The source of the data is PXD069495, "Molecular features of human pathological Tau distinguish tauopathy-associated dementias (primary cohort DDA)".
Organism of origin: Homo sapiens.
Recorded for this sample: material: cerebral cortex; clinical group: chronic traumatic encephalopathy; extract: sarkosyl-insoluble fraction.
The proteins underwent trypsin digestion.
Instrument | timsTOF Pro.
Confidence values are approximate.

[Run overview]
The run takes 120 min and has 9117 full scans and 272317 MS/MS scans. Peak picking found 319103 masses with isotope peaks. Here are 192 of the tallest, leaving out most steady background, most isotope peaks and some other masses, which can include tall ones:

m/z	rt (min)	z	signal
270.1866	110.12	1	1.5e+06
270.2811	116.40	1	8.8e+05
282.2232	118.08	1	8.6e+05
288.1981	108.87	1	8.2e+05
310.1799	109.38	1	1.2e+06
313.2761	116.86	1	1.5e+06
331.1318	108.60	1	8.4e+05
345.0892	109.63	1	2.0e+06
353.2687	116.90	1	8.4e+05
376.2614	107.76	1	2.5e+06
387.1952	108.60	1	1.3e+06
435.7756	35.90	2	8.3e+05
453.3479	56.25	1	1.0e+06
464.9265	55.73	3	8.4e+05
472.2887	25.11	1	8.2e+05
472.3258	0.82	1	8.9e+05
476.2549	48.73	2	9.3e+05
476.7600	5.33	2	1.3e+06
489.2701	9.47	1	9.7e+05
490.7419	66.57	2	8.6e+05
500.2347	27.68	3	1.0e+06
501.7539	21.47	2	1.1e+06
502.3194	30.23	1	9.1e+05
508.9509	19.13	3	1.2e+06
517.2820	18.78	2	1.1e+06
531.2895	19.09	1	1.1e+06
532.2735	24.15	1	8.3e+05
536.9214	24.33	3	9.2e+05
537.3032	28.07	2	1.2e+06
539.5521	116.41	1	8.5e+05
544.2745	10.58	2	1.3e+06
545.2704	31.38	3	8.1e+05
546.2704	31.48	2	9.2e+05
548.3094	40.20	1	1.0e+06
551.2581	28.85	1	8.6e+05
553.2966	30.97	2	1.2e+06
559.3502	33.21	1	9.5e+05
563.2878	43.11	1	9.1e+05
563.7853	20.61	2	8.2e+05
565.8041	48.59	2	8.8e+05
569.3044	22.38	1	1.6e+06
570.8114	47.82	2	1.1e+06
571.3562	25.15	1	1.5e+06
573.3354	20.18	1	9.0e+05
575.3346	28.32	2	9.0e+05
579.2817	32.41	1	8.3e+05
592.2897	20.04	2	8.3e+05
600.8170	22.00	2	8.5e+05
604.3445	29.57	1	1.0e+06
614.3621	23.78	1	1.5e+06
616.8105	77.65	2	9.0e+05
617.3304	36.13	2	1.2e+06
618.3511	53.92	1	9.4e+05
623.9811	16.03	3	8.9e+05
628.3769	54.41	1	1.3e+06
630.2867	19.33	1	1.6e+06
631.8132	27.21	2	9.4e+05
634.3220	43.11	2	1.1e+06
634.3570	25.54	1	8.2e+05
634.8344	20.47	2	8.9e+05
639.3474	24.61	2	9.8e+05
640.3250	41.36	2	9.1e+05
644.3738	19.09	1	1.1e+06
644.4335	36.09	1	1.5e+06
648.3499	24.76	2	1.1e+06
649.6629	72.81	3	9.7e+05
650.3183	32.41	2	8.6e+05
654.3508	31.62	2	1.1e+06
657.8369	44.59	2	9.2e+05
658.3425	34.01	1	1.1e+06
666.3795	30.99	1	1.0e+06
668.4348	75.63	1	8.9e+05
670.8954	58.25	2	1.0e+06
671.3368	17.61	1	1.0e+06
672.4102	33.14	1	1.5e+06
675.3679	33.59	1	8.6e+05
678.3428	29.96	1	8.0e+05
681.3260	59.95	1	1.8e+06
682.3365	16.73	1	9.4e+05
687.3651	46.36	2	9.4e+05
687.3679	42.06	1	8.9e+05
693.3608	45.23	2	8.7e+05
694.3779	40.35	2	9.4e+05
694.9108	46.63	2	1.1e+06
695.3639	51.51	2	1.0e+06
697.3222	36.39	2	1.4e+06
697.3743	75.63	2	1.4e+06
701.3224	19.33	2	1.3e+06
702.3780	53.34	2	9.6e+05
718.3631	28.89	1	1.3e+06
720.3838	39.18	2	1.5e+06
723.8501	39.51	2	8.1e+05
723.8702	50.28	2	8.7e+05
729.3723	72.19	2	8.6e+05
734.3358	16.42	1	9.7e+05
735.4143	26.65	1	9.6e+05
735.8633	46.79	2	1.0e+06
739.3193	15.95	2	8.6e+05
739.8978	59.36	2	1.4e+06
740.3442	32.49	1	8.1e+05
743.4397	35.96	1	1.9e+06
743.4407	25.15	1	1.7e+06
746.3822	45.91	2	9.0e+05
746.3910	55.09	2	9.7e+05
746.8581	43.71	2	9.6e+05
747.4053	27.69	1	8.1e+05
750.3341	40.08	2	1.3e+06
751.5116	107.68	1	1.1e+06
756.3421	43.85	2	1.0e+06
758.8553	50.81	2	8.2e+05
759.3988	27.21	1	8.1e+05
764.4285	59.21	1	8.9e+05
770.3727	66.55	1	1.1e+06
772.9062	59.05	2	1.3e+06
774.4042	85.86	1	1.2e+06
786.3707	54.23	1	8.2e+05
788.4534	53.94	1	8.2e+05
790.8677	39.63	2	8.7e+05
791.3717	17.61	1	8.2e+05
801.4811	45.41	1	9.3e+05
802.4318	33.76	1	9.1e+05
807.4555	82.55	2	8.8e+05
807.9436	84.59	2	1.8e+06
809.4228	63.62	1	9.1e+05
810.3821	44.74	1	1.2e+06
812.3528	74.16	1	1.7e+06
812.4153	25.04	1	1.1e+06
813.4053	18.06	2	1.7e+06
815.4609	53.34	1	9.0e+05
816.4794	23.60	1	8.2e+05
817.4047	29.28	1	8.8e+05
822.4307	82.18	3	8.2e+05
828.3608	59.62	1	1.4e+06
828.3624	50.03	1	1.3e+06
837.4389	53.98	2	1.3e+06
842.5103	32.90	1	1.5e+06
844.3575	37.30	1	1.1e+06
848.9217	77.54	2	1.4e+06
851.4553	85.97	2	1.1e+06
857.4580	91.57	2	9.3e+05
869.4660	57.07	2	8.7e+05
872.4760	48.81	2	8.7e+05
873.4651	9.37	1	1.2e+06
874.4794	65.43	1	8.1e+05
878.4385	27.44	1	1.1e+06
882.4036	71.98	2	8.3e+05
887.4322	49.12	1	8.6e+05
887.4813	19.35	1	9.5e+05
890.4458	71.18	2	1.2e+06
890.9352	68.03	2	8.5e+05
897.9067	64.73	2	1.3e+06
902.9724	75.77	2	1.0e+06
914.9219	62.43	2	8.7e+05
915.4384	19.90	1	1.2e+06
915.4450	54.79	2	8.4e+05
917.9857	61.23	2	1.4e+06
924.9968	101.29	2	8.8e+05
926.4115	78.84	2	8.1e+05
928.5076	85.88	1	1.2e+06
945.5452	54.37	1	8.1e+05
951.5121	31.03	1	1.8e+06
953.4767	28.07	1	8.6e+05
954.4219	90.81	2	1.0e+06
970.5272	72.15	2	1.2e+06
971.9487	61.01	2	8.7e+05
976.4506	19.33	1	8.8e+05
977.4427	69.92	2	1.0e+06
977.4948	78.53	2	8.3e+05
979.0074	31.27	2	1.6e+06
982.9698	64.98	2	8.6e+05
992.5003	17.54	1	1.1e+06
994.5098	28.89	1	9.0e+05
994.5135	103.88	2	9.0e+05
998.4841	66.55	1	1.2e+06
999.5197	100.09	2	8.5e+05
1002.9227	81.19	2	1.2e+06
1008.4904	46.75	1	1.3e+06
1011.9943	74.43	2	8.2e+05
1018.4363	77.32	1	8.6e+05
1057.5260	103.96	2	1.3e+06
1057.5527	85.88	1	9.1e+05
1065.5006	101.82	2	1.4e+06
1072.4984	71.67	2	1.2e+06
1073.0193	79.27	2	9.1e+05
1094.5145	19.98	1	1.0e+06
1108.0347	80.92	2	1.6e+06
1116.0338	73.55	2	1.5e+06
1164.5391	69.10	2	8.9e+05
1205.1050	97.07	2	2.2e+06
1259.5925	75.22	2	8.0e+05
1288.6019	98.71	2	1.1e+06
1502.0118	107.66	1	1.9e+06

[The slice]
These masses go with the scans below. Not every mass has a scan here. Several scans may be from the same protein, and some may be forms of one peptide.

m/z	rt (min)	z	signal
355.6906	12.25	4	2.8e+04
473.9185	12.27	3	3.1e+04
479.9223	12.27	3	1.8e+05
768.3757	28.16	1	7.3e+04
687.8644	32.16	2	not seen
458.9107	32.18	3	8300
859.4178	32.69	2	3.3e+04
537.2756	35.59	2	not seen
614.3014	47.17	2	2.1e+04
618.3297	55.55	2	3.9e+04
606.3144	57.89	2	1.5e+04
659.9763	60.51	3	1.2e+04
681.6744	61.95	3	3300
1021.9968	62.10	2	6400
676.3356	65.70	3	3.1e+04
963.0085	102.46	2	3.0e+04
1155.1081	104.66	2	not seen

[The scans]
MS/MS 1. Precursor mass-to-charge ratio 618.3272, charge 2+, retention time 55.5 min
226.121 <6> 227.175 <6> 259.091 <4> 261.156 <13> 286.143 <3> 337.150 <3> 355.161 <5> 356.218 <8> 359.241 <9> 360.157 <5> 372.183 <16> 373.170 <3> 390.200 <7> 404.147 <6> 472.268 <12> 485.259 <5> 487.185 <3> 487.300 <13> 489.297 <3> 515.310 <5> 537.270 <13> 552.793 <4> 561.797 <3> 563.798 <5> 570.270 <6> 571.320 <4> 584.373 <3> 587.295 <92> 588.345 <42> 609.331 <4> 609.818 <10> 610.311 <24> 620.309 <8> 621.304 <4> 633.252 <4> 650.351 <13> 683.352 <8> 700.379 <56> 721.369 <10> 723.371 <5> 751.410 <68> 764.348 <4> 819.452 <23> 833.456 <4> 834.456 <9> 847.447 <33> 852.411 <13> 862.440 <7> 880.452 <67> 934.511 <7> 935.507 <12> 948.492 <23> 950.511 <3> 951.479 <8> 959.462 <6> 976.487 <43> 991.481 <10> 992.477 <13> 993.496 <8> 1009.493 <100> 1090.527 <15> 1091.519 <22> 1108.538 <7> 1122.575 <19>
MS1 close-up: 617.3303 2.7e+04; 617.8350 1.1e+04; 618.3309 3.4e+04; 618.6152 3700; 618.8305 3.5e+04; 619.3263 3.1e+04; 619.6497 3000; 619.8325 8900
Sequence: LLEEYTQLAR (prob. 0.90)
Identified fragments:
ion	m/z
y3	359.241
y4	487.300
y5	588.345
y6	751.410
y7	880.452
y8	1009.493
y9	1122.575
y9^2	561.797
b2	227.175
b3	356.218
b4	485.259
y5-17	571.320
y7-18	862.440
y8-18	991.481
precursor-18^2	609.331
precursor-17^2	609.818
y8-18 isotope	992.477
Likely interfering peptide: RAPFDLFENK/2 at m/z 618.82, with y2 261.156, y3 390.200, b4 472.268, y4 537.270, b5 587.295, y5 650.351, b6 700.379, b7 847.447, b8 976.487, b9 1090.527

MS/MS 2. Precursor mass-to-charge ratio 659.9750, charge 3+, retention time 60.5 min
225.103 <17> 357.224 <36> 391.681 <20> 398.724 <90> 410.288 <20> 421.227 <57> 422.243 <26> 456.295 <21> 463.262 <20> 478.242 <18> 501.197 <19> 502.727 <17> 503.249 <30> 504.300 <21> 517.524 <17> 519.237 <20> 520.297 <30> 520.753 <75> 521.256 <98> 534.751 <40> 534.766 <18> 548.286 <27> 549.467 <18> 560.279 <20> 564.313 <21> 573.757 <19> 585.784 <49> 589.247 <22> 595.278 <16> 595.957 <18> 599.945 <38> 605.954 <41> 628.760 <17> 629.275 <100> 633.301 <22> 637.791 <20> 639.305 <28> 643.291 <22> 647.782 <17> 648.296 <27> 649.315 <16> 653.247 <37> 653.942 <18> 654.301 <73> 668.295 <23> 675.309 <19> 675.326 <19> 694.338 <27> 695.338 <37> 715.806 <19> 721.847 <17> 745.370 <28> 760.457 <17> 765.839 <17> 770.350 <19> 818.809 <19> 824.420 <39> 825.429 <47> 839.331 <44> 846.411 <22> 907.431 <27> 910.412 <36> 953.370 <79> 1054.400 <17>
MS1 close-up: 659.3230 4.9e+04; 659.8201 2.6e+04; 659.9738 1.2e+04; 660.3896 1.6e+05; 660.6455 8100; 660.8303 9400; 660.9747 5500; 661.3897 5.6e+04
Sequence: SHFEQWGT[-18.0106]LTDC[+71.0371]VVM[+15.9949]R (prob. 0.35) or something unlisted (prob. 0.65)
Identified fragments:
ion	m/z
y3	421.227
y4	520.297
y5	694.338
y7	910.412
y11^2	675.326
b2	225.103
b5	629.275
b9^2	534.751
y4-64	456.295
y6-64	745.370
y8-18^2	503.249
b13-18^2	770.350
precursor-17^3	654.301

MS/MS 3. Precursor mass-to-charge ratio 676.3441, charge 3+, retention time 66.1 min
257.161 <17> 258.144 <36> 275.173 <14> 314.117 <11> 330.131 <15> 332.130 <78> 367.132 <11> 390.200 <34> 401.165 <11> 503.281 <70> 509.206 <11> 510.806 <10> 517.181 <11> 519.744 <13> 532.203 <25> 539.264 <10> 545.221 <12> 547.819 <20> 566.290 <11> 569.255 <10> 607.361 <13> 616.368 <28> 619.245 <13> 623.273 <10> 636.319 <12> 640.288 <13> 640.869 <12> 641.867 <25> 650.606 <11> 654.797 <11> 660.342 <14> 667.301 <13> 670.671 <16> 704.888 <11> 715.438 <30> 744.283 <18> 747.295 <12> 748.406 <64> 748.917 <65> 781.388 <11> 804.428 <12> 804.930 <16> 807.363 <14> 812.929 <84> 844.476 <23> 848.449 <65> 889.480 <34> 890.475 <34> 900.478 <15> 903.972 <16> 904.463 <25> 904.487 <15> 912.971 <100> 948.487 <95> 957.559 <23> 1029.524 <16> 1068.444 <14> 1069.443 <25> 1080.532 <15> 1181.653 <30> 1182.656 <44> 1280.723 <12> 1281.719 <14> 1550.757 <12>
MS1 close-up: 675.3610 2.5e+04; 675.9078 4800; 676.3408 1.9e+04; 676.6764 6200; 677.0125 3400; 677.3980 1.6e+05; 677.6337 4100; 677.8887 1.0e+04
Sequence: MAEAESQVSHLEVILDQK (prob. 0.99)
Identified fragments:
ion	m/z
y2	275.173
y3	390.200
y4	503.281
y5	616.368
y6	715.438
y7	844.476
y8	957.559
y9^2	547.819
y10	1181.653
y11	1280.723
y11^2	640.869
y12^2	704.888
y13^2	748.406
y14^2	812.929
y15^2	848.449
y16^2	912.971
y17^2	948.487
b3	332.130
b5	532.203
b6	619.245
b7	747.295
y2-18	257.161
y2-17	258.144
y14-17^2	804.428
y16-18^2	903.972
y16-17^2	904.463
b3-18	314.117
precursor-17^3	670.671
internal EAE	330.131
internal AEAE	401.165
y14-17^2 isotope	804.930
y11 isotope	1281.719

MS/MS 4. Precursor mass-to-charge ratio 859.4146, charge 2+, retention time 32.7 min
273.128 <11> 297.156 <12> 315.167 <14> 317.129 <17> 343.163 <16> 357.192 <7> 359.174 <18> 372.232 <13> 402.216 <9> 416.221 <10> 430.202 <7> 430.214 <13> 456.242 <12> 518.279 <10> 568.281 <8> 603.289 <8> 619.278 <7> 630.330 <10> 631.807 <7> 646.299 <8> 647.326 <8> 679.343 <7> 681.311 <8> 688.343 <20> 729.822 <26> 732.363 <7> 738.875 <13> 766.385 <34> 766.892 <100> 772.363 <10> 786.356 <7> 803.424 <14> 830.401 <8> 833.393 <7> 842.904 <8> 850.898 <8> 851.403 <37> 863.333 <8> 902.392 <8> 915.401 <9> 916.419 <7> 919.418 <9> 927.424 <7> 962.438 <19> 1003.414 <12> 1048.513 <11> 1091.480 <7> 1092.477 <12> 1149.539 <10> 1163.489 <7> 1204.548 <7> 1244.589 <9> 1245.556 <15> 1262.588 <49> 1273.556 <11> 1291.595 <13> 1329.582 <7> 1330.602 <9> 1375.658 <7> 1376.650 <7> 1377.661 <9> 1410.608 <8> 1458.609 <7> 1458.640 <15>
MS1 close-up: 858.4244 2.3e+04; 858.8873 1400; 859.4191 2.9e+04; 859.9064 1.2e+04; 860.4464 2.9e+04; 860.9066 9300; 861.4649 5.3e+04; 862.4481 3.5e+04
Sequence: AN[+0.9840]GVLNTEDREEEIK (prob. 0.98)
Identified fragments:
ion	m/z
y4	518.279
y5	647.326
y6	803.424
y10	1262.588
y10^2	631.807
y11	1375.658
y11^2	688.343
y13^2	766.385
b4	343.163
b5	456.242
b9	915.401
b12	1329.582
b13	1458.640
b13^2	729.822
b14^2	786.356
y10-18	1244.589
y10-17	1245.556
y11-18^2	679.343
a4	315.167
precursor-17^2	850.898

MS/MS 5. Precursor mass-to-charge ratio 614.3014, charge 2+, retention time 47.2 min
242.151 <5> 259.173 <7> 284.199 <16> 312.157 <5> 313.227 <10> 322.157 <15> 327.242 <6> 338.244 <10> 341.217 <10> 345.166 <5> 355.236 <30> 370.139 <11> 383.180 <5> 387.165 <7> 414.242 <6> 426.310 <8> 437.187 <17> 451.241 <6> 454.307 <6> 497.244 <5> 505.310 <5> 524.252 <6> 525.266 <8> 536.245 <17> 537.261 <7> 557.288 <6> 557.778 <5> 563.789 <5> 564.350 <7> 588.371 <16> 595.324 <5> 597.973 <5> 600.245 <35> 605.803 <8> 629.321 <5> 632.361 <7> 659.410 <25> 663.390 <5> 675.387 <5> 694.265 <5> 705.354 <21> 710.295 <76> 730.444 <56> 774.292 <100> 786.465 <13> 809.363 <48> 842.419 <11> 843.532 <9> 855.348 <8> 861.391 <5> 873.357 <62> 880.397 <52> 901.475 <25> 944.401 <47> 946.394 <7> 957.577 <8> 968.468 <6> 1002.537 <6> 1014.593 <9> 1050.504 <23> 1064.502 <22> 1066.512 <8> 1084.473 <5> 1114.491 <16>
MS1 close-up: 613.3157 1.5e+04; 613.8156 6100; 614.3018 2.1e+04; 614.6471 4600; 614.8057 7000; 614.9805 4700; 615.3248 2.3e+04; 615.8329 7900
Sequence: IGLAVC[+71.0371]YDM[+15.9949]R (prob. 0.99)
Identified fragments:
ion	m/z
y2	322.157
y3	437.187
y4	600.245
y5	774.292
y6	873.357
y7	944.401
y9	1114.491
b3	284.199
b4	355.236
b5	454.307
y4-64	536.245
y5-64	710.295
y6-64	809.363
y6-18	855.348
y7-64	880.397
y9-64	1050.504
a4	327.242
a5	426.310
internal GLA	242.151

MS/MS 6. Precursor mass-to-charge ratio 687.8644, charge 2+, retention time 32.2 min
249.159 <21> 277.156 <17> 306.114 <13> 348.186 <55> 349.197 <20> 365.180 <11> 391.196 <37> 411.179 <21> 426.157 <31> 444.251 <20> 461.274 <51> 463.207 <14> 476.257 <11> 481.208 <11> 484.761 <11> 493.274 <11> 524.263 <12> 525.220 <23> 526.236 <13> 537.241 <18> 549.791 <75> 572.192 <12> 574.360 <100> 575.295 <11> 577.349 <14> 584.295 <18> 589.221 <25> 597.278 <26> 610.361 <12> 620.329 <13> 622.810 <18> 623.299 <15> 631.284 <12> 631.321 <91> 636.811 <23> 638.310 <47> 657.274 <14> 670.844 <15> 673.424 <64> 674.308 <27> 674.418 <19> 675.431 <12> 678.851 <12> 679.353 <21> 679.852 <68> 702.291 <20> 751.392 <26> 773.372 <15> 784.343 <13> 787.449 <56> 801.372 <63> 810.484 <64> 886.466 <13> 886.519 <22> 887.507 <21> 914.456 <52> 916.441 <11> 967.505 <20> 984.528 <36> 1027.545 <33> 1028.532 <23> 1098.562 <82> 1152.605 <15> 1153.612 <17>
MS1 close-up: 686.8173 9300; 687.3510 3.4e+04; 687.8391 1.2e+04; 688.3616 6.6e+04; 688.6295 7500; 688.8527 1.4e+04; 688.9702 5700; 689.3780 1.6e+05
Sequence: IYNC[+71.0371]HVLLNSK (prob. 0.99)
Identified fragments:
ion	m/z
y3	348.186
y4	461.274
y5	574.360
y6	673.424
y7	810.484
y8	984.528
y9	1098.562
y9^2	549.791
y10^2	631.321
b2	277.156
b3	391.196
b5	702.291
b6	801.372
b7	914.456
b8	1027.545
y4-17	444.251
y8-17	967.505
y10-17^2	622.810
b6-17	784.343
a2	249.159
a5	674.308
a6	773.372
a7	886.466
precursor-18^2	678.851
precursor-17^2	679.353
internal C[+71.0371]HV	411.179
internal NC[+71.0371]H	426.157
internal C[+71.0371]HVL	524.263
internal NC[+71.0371]HV	525.220
internal YNC[+71.0371]H	589.221

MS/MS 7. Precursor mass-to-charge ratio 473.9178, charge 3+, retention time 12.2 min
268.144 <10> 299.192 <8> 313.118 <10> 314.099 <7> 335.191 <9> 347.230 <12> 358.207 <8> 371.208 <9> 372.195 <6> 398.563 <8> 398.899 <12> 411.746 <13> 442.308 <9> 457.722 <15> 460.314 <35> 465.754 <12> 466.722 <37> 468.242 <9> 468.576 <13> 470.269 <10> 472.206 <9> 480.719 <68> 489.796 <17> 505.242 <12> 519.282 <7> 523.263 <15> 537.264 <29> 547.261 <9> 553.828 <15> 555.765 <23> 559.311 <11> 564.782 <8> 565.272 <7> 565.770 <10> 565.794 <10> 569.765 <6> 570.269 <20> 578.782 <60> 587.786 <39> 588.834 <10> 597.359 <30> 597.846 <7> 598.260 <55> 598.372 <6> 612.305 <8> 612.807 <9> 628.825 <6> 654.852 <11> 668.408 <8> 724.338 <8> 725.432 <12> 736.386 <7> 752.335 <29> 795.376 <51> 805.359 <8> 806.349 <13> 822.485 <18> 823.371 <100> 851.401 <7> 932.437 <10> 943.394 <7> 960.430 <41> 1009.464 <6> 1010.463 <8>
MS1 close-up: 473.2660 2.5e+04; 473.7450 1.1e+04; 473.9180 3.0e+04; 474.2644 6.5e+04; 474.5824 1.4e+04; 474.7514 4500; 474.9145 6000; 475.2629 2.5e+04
Sequence: [-18.0106]-EDSQRPGAHLTVK (prob. 0.90)
Identified fragments:
ion	m/z
y3	347.230
y4	460.314
y5^2	299.192
y6	668.408
y7	725.432
y8	822.485
y8^2	411.746
y9^2	489.796
y10^2	553.828
y11^3	398.563
y12^2	654.852
b3	314.099
b5	598.260
b7	752.335
b8	823.371
b9	960.430
b9^2	480.719
b10^2	537.264
b11^2	587.786
y4-18	442.308
y11-17^2	588.834
b8-18	805.359
b8-17	806.349
b9-17^2	472.206
b11-18^2	578.782
a5	570.269
a7	724.338
a8	795.376
a9	932.437
precursor-17^3	468.242
y11^3 isotope	398.899
precursor-17^3 isotope	468.576

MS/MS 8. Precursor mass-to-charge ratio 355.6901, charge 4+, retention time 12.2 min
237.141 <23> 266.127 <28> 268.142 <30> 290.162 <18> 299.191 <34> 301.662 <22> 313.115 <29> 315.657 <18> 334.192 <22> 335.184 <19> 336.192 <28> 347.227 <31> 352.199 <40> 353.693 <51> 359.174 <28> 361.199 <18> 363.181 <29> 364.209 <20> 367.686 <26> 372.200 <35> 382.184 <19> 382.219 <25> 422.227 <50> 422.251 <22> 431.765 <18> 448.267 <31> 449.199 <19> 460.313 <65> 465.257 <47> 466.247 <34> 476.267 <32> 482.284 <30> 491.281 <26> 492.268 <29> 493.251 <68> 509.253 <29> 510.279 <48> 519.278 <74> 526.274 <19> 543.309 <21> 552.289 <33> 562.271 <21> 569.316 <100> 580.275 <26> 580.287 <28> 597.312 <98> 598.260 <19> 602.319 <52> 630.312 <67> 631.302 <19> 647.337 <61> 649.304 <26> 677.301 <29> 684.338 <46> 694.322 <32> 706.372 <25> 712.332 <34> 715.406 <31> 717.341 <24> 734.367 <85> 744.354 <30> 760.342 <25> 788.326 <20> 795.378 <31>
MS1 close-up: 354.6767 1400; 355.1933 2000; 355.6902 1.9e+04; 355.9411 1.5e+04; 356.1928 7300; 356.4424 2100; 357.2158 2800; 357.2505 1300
Sequence: [-18.0106]-EDSQRPGAHLTVK (prob. 0.25) or something unlisted (prob. 0.75)
Identified fragments:
ion	m/z
y3	347.227
y4	460.313
y5^2	299.191
b5	598.260
b6-18	677.301

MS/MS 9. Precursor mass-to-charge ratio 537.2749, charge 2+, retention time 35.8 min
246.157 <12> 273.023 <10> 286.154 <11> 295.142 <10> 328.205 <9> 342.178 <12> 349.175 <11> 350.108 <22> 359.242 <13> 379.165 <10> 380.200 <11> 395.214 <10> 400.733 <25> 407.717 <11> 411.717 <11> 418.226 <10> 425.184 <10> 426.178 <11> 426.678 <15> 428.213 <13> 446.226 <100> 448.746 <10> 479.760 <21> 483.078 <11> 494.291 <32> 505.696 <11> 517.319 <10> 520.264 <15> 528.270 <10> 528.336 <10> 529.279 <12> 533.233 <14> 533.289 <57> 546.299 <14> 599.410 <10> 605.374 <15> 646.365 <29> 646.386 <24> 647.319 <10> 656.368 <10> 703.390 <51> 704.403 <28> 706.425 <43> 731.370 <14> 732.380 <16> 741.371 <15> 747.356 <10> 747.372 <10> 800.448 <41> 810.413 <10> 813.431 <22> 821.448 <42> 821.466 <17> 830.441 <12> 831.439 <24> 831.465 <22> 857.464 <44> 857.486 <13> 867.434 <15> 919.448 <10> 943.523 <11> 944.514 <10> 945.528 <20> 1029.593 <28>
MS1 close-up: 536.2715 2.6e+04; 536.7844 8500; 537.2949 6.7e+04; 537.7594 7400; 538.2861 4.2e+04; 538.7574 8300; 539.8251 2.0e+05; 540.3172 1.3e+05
Sequence: SEGPGLC[+71.0371]LAR (prob. 0.99)
Identified fragments:
ion	m/z
y2	246.157
y3	359.242
y4	533.289
y5	646.365
y6	703.390
y7	800.448
y7^2	400.733
y8	857.464
precursor-18^2	528.270

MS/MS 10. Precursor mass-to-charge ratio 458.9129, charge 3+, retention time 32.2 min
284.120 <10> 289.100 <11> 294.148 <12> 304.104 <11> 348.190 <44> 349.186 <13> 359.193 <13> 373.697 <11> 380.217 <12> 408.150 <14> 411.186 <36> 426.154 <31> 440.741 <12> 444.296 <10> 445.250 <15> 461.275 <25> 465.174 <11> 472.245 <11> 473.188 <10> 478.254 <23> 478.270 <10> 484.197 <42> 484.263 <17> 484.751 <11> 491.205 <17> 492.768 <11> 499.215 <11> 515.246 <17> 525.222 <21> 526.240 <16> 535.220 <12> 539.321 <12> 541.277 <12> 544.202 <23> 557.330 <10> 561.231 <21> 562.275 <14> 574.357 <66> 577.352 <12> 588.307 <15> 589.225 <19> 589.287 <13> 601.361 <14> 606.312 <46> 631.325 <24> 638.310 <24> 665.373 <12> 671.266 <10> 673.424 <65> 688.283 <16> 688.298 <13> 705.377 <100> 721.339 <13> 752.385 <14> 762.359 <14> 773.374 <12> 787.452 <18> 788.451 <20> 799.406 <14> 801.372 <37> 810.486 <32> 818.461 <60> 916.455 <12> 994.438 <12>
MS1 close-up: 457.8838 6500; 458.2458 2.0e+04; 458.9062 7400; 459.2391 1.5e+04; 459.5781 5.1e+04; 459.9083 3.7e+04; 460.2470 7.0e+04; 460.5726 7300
The same neutral mass as scan 6, in a different charge state and at about the same time. The peaks in common include scan 6's b6, y3, y4, y5, y6, y7 and y10^2.
Sequence: IYNC[+71.0371]HVLLNSK (prob. 0.99)
Identified fragments:
ion	m/z
y3	348.190
y4	461.275
y5	574.357
y6	673.424
y7	810.486
y8^2	492.768
y10^2	631.325
b6	801.372
y5-17	557.330
y8-17^2	484.263
y9-17^2	541.277
a6	773.374
internal NC[+71.0371]H	426.154
internal NC[+71.0371]HV	525.222
internal YNC[+71.0371]H	589.225

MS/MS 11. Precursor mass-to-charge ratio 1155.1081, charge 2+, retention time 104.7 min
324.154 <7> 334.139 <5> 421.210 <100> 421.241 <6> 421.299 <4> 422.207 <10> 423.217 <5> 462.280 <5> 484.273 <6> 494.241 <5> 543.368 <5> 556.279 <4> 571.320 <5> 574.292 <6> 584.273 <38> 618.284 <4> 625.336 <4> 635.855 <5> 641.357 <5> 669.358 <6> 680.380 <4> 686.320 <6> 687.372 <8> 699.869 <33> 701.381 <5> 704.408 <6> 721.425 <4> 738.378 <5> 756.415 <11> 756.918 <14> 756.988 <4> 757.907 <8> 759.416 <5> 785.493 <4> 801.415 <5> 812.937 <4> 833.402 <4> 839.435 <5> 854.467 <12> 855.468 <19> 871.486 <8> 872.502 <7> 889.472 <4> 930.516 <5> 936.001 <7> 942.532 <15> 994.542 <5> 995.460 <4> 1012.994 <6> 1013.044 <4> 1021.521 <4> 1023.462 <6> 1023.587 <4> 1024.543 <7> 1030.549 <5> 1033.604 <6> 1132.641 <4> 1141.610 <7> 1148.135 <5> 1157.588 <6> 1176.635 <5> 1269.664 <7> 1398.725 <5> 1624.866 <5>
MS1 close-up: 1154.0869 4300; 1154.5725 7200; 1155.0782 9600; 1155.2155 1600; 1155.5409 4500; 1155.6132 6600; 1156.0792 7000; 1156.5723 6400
Sequence: FPELSLALAQAGAEILTYPSAF (prob. 0.99)
Identified fragments:
ion	m/z
y3	324.154
y4	421.210
y5	584.273
b5	574.292
b6	687.372
b8	871.486
b9	942.532
b11	1141.610
b13	1269.664
b14	1398.725
b16	1624.866
b5-18	556.279
b6-18	669.358

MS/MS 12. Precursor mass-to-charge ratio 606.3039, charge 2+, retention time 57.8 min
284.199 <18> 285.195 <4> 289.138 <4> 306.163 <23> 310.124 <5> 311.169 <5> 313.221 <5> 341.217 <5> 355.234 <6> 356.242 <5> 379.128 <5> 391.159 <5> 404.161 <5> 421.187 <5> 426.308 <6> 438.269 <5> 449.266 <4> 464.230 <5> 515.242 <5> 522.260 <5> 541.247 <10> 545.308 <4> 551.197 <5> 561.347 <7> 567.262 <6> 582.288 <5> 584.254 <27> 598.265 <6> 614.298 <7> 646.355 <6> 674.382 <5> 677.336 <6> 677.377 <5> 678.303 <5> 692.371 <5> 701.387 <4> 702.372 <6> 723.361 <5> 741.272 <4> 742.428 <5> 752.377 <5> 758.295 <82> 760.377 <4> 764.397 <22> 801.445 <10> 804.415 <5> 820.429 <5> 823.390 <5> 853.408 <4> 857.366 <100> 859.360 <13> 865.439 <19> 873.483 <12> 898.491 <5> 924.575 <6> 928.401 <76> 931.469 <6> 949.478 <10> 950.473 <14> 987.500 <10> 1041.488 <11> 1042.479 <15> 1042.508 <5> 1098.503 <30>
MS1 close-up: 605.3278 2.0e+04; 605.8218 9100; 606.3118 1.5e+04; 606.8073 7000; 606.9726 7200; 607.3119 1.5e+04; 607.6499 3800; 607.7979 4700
Against scan 5, the neutral mass is about 15.99 Da lighter. Shared peaks include scan 5's b3 and b4. Moved by the same mass: that scan's y2 to 306.163, y3 to 421.187, y4 to 584.254, y5 to 758.295, y6 to 857.366.
Sequence: IGLAVC[+71.0371]YDMR (prob. 0.99)
Identified fragments:
ion	m/z
y2	306.163
y3	421.187
y4	584.254
y5	758.295
y6	857.366
y7	928.401
y8	1041.488
y9	1098.503
b3	284.199
b4	355.234
y2-17	289.138
y3-17	404.161
y5-17	741.272
y9-17^2	541.247
internal GLAV	341.217

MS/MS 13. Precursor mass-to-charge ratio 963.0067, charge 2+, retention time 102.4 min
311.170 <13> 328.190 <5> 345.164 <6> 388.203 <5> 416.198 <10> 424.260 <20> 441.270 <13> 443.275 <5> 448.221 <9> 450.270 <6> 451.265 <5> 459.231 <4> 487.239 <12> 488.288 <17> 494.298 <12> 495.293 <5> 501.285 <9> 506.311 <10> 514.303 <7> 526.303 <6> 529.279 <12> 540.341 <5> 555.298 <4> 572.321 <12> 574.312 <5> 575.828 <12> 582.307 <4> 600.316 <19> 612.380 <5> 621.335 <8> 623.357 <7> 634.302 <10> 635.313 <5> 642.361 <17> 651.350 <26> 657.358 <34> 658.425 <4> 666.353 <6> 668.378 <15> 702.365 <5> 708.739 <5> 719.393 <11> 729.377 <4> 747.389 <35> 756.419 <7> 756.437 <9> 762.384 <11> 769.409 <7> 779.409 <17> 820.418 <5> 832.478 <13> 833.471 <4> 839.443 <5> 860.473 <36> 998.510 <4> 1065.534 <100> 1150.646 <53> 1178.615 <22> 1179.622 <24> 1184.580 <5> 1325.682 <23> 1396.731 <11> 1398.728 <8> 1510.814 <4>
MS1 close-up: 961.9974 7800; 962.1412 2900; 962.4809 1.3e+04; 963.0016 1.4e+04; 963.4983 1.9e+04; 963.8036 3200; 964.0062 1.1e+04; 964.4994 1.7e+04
Sequence: LGAC[+71.0371]LAFLPEAFDFIAR (prob. 0.99)
Identified fragments:
ion	m/z
y4	506.311
y5	621.335
y7	839.443
y9	1065.534
y10	1178.615
y11	1325.682
y12	1396.731
b4	416.198
b5	529.279
b6	600.316
b7	747.389
b8	860.473
b6-18	582.307
b7-18	729.377
a4	388.203
a5	501.285
a6	572.321
a7	719.393
a8	832.478
y10 isotope	1179.622

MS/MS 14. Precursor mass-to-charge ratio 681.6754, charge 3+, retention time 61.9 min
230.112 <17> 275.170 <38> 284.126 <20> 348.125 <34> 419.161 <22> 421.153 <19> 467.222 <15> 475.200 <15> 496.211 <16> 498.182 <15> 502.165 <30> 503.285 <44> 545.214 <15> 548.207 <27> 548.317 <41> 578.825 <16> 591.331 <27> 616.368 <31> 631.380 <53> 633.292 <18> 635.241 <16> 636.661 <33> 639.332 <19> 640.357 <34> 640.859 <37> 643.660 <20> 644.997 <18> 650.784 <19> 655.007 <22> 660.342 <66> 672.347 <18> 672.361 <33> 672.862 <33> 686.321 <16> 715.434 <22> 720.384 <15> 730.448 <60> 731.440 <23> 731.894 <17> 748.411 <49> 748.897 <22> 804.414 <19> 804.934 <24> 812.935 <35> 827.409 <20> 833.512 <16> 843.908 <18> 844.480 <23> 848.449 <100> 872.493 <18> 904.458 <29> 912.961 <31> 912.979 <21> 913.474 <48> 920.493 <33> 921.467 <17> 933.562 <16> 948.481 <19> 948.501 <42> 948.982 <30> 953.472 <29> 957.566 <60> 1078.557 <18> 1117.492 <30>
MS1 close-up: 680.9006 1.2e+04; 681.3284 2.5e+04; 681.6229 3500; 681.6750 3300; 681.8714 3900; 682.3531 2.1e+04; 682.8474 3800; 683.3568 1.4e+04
Against scan 3, the neutral mass is about 15.99 Da heavier. Recurring here: that scan's y7, y8, y11^2, y13^2, y14^2, y15^2, y16^2 and y17^2. Shifted by that mass: that scan's b3 to 348.125, b5 to 548.207, b6 to 635.241.
Sequence: M[+15.9949]AEAESQVSHLEVILDQK (prob. 0.99)
Identified fragments:
ion	m/z
y2	275.170
y4	503.285
y5	616.368
y6	715.434
y7	844.480
y8	957.566
y10^2	591.331
y11^2	640.859
y13^2	748.411
y14^2	812.935
y15^2	848.449
y16^2	912.979
y17^2	948.481
b3	348.125
b4	419.161
b5	548.207
b6	635.241
b15^2	827.409
y14-17^2	804.414
y16-17^2	904.458
b3-64	284.126
precursor-64^3	660.342
y17^2 isotope	948.982

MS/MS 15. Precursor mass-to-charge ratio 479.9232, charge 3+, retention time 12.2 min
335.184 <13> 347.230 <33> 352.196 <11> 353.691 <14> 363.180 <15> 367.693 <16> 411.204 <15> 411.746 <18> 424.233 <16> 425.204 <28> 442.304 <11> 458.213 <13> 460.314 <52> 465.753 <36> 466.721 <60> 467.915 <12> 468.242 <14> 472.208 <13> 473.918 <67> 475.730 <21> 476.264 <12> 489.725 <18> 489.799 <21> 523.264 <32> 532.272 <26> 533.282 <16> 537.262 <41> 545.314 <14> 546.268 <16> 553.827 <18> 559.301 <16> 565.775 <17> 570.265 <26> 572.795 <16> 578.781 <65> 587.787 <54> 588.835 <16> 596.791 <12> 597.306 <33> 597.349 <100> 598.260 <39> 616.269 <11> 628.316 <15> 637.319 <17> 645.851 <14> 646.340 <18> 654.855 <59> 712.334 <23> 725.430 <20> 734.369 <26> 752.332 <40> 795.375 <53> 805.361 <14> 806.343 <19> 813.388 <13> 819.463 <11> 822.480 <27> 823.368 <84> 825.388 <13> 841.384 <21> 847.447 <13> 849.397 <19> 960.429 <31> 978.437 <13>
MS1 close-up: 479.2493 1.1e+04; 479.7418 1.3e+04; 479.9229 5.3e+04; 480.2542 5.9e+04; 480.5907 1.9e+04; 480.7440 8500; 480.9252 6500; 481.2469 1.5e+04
Against scan 7, the neutral mass is about 18.02 Da heavier. Recurring here: scan 7's y3, y4, y7, y8, y8^2, y9^2, y10^2 and y12^2. Shifted by that mass, divided by the ion's charge: scan 7's b5 to 616.269, b8 to 841.384, b9 to 978.437, b9^2 to 489.725, b10^2 to 546.268.
Sequence: EDSQRPGAHLTVK (prob. 0.99)
Identified fragments:
ion	m/z
y3	347.230
y4	460.314
y7	725.430
y8	822.480
y8^2	411.746
y9^2	489.799
y10^2	553.827
y11^2	597.349
y12^2	654.855
b5	616.269
b8	841.384
b9	978.437
b9^2	489.725
b10^2	546.268
b11^2	596.791
y4-18	442.304
y10-17^2	545.314
y11-17^2	588.835
y12-18^2	645.851
y12-17^2	646.340
b5-18	598.260
b7-18	752.332
b8-18	823.368
b9-18	960.429
b10-18^2	537.262
b11-18^2	587.787
b12-18^2	637.319
a8	813.388
precursor-18^3	473.918
internal PGAH	363.180
internal PGAHL	476.264

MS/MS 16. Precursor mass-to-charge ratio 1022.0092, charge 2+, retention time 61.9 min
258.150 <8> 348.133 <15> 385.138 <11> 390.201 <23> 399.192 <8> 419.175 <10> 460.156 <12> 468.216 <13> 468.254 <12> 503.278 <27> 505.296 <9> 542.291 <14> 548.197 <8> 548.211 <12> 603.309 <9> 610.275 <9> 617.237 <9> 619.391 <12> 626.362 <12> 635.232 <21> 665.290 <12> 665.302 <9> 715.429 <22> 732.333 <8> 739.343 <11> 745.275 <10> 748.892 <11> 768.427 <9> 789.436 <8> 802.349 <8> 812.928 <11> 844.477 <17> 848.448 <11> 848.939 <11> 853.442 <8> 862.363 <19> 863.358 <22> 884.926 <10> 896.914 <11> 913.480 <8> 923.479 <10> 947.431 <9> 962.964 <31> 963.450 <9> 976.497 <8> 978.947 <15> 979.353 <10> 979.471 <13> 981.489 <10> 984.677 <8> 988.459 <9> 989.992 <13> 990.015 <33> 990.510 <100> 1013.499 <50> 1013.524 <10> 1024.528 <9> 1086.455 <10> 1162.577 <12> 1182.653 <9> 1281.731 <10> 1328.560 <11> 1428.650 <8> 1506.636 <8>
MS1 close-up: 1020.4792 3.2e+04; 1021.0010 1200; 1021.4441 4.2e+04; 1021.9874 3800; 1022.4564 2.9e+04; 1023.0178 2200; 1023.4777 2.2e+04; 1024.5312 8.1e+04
Same neutral mass as scan 14, at another charge and at about the same time. Recurring here: scan 14's b5, b6, y4, y6, y7, y14^2 and y15^2.
Sequence: M[+15.9949]AEAESQVSHLEVILDQK (prob. 0.99)
Identified fragments:
ion	m/z
y3	390.201
y4	503.278
y6	715.429
y7	844.477
y14^2	812.928
y15^2	848.448
b5	548.197
b6	635.232
b8	862.363
b10	1086.455
b12	1328.560
b16^2	884.926
y2-17	258.150
b7-18	745.275
precursor-17^2	1013.499

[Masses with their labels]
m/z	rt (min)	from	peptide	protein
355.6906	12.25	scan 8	[-18.0106]-EDSQRPGAHLTVK (only a guess)	HNRNPA1 (or a close relative), if the peptide is right
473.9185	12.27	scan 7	[-18.0106]-EDSQRPGAHLTVK	HNRNPA1 (or a close relative)
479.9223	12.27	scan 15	EDSQRPGAHLTVK	HNRNPA1 (or a close relative)
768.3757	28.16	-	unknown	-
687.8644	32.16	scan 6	IYNC[+71.0371]HVLLNSK	NIT1
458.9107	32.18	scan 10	IYNC[+71.0371]HVLLNSK	NIT1
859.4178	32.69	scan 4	AN[+0.9840]GVLNTEDREEEIK	ERC2
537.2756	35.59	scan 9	SEGPGLC[+71.0371]LAR	NIT1
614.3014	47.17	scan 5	IGLAVC[+71.0371]YDM[+15.9949]R	NIT1
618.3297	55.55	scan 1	LLEEYTQLAR	NIT1
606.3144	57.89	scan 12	IGLAVC[+71.0371]YDMR	NIT1
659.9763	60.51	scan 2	SHFEQWGT[-18.0106]LTDC[+71.0371]VVM[+15.9949]R (only a guess)	HNRNPA1 (or a close relative), if the peptide is right
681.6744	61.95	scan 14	M[+15.9949]AEAESQVSHLEVILDQK	ERC2
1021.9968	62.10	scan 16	M[+15.9949]AEAESQVSHLEVILDQK	ERC2
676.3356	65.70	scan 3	MAEAESQVSHLEVILDQK	ERC2
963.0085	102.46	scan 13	LGAC[+71.0371]LAFLPEAFDFIAR	NIT1
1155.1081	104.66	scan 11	FPELSLALAQAGAEILTYPSAF	NIT1

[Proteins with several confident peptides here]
- Scans 1, 5, 6, 9, 10, 11, 12 and 13: 6 peptides of Deaminated glutathione amidase (NIT1, Q86X76). These scans cover residues 77-93, 109-118, 142-152, 198-229 and 286-295 of its 327 residues.
- Scans 3, 4, 14 and 16: 2 peptides of ERC protein 2 (ERC2, O15083). These scans cover residues 332-349 and 406-420 of its 957 residues.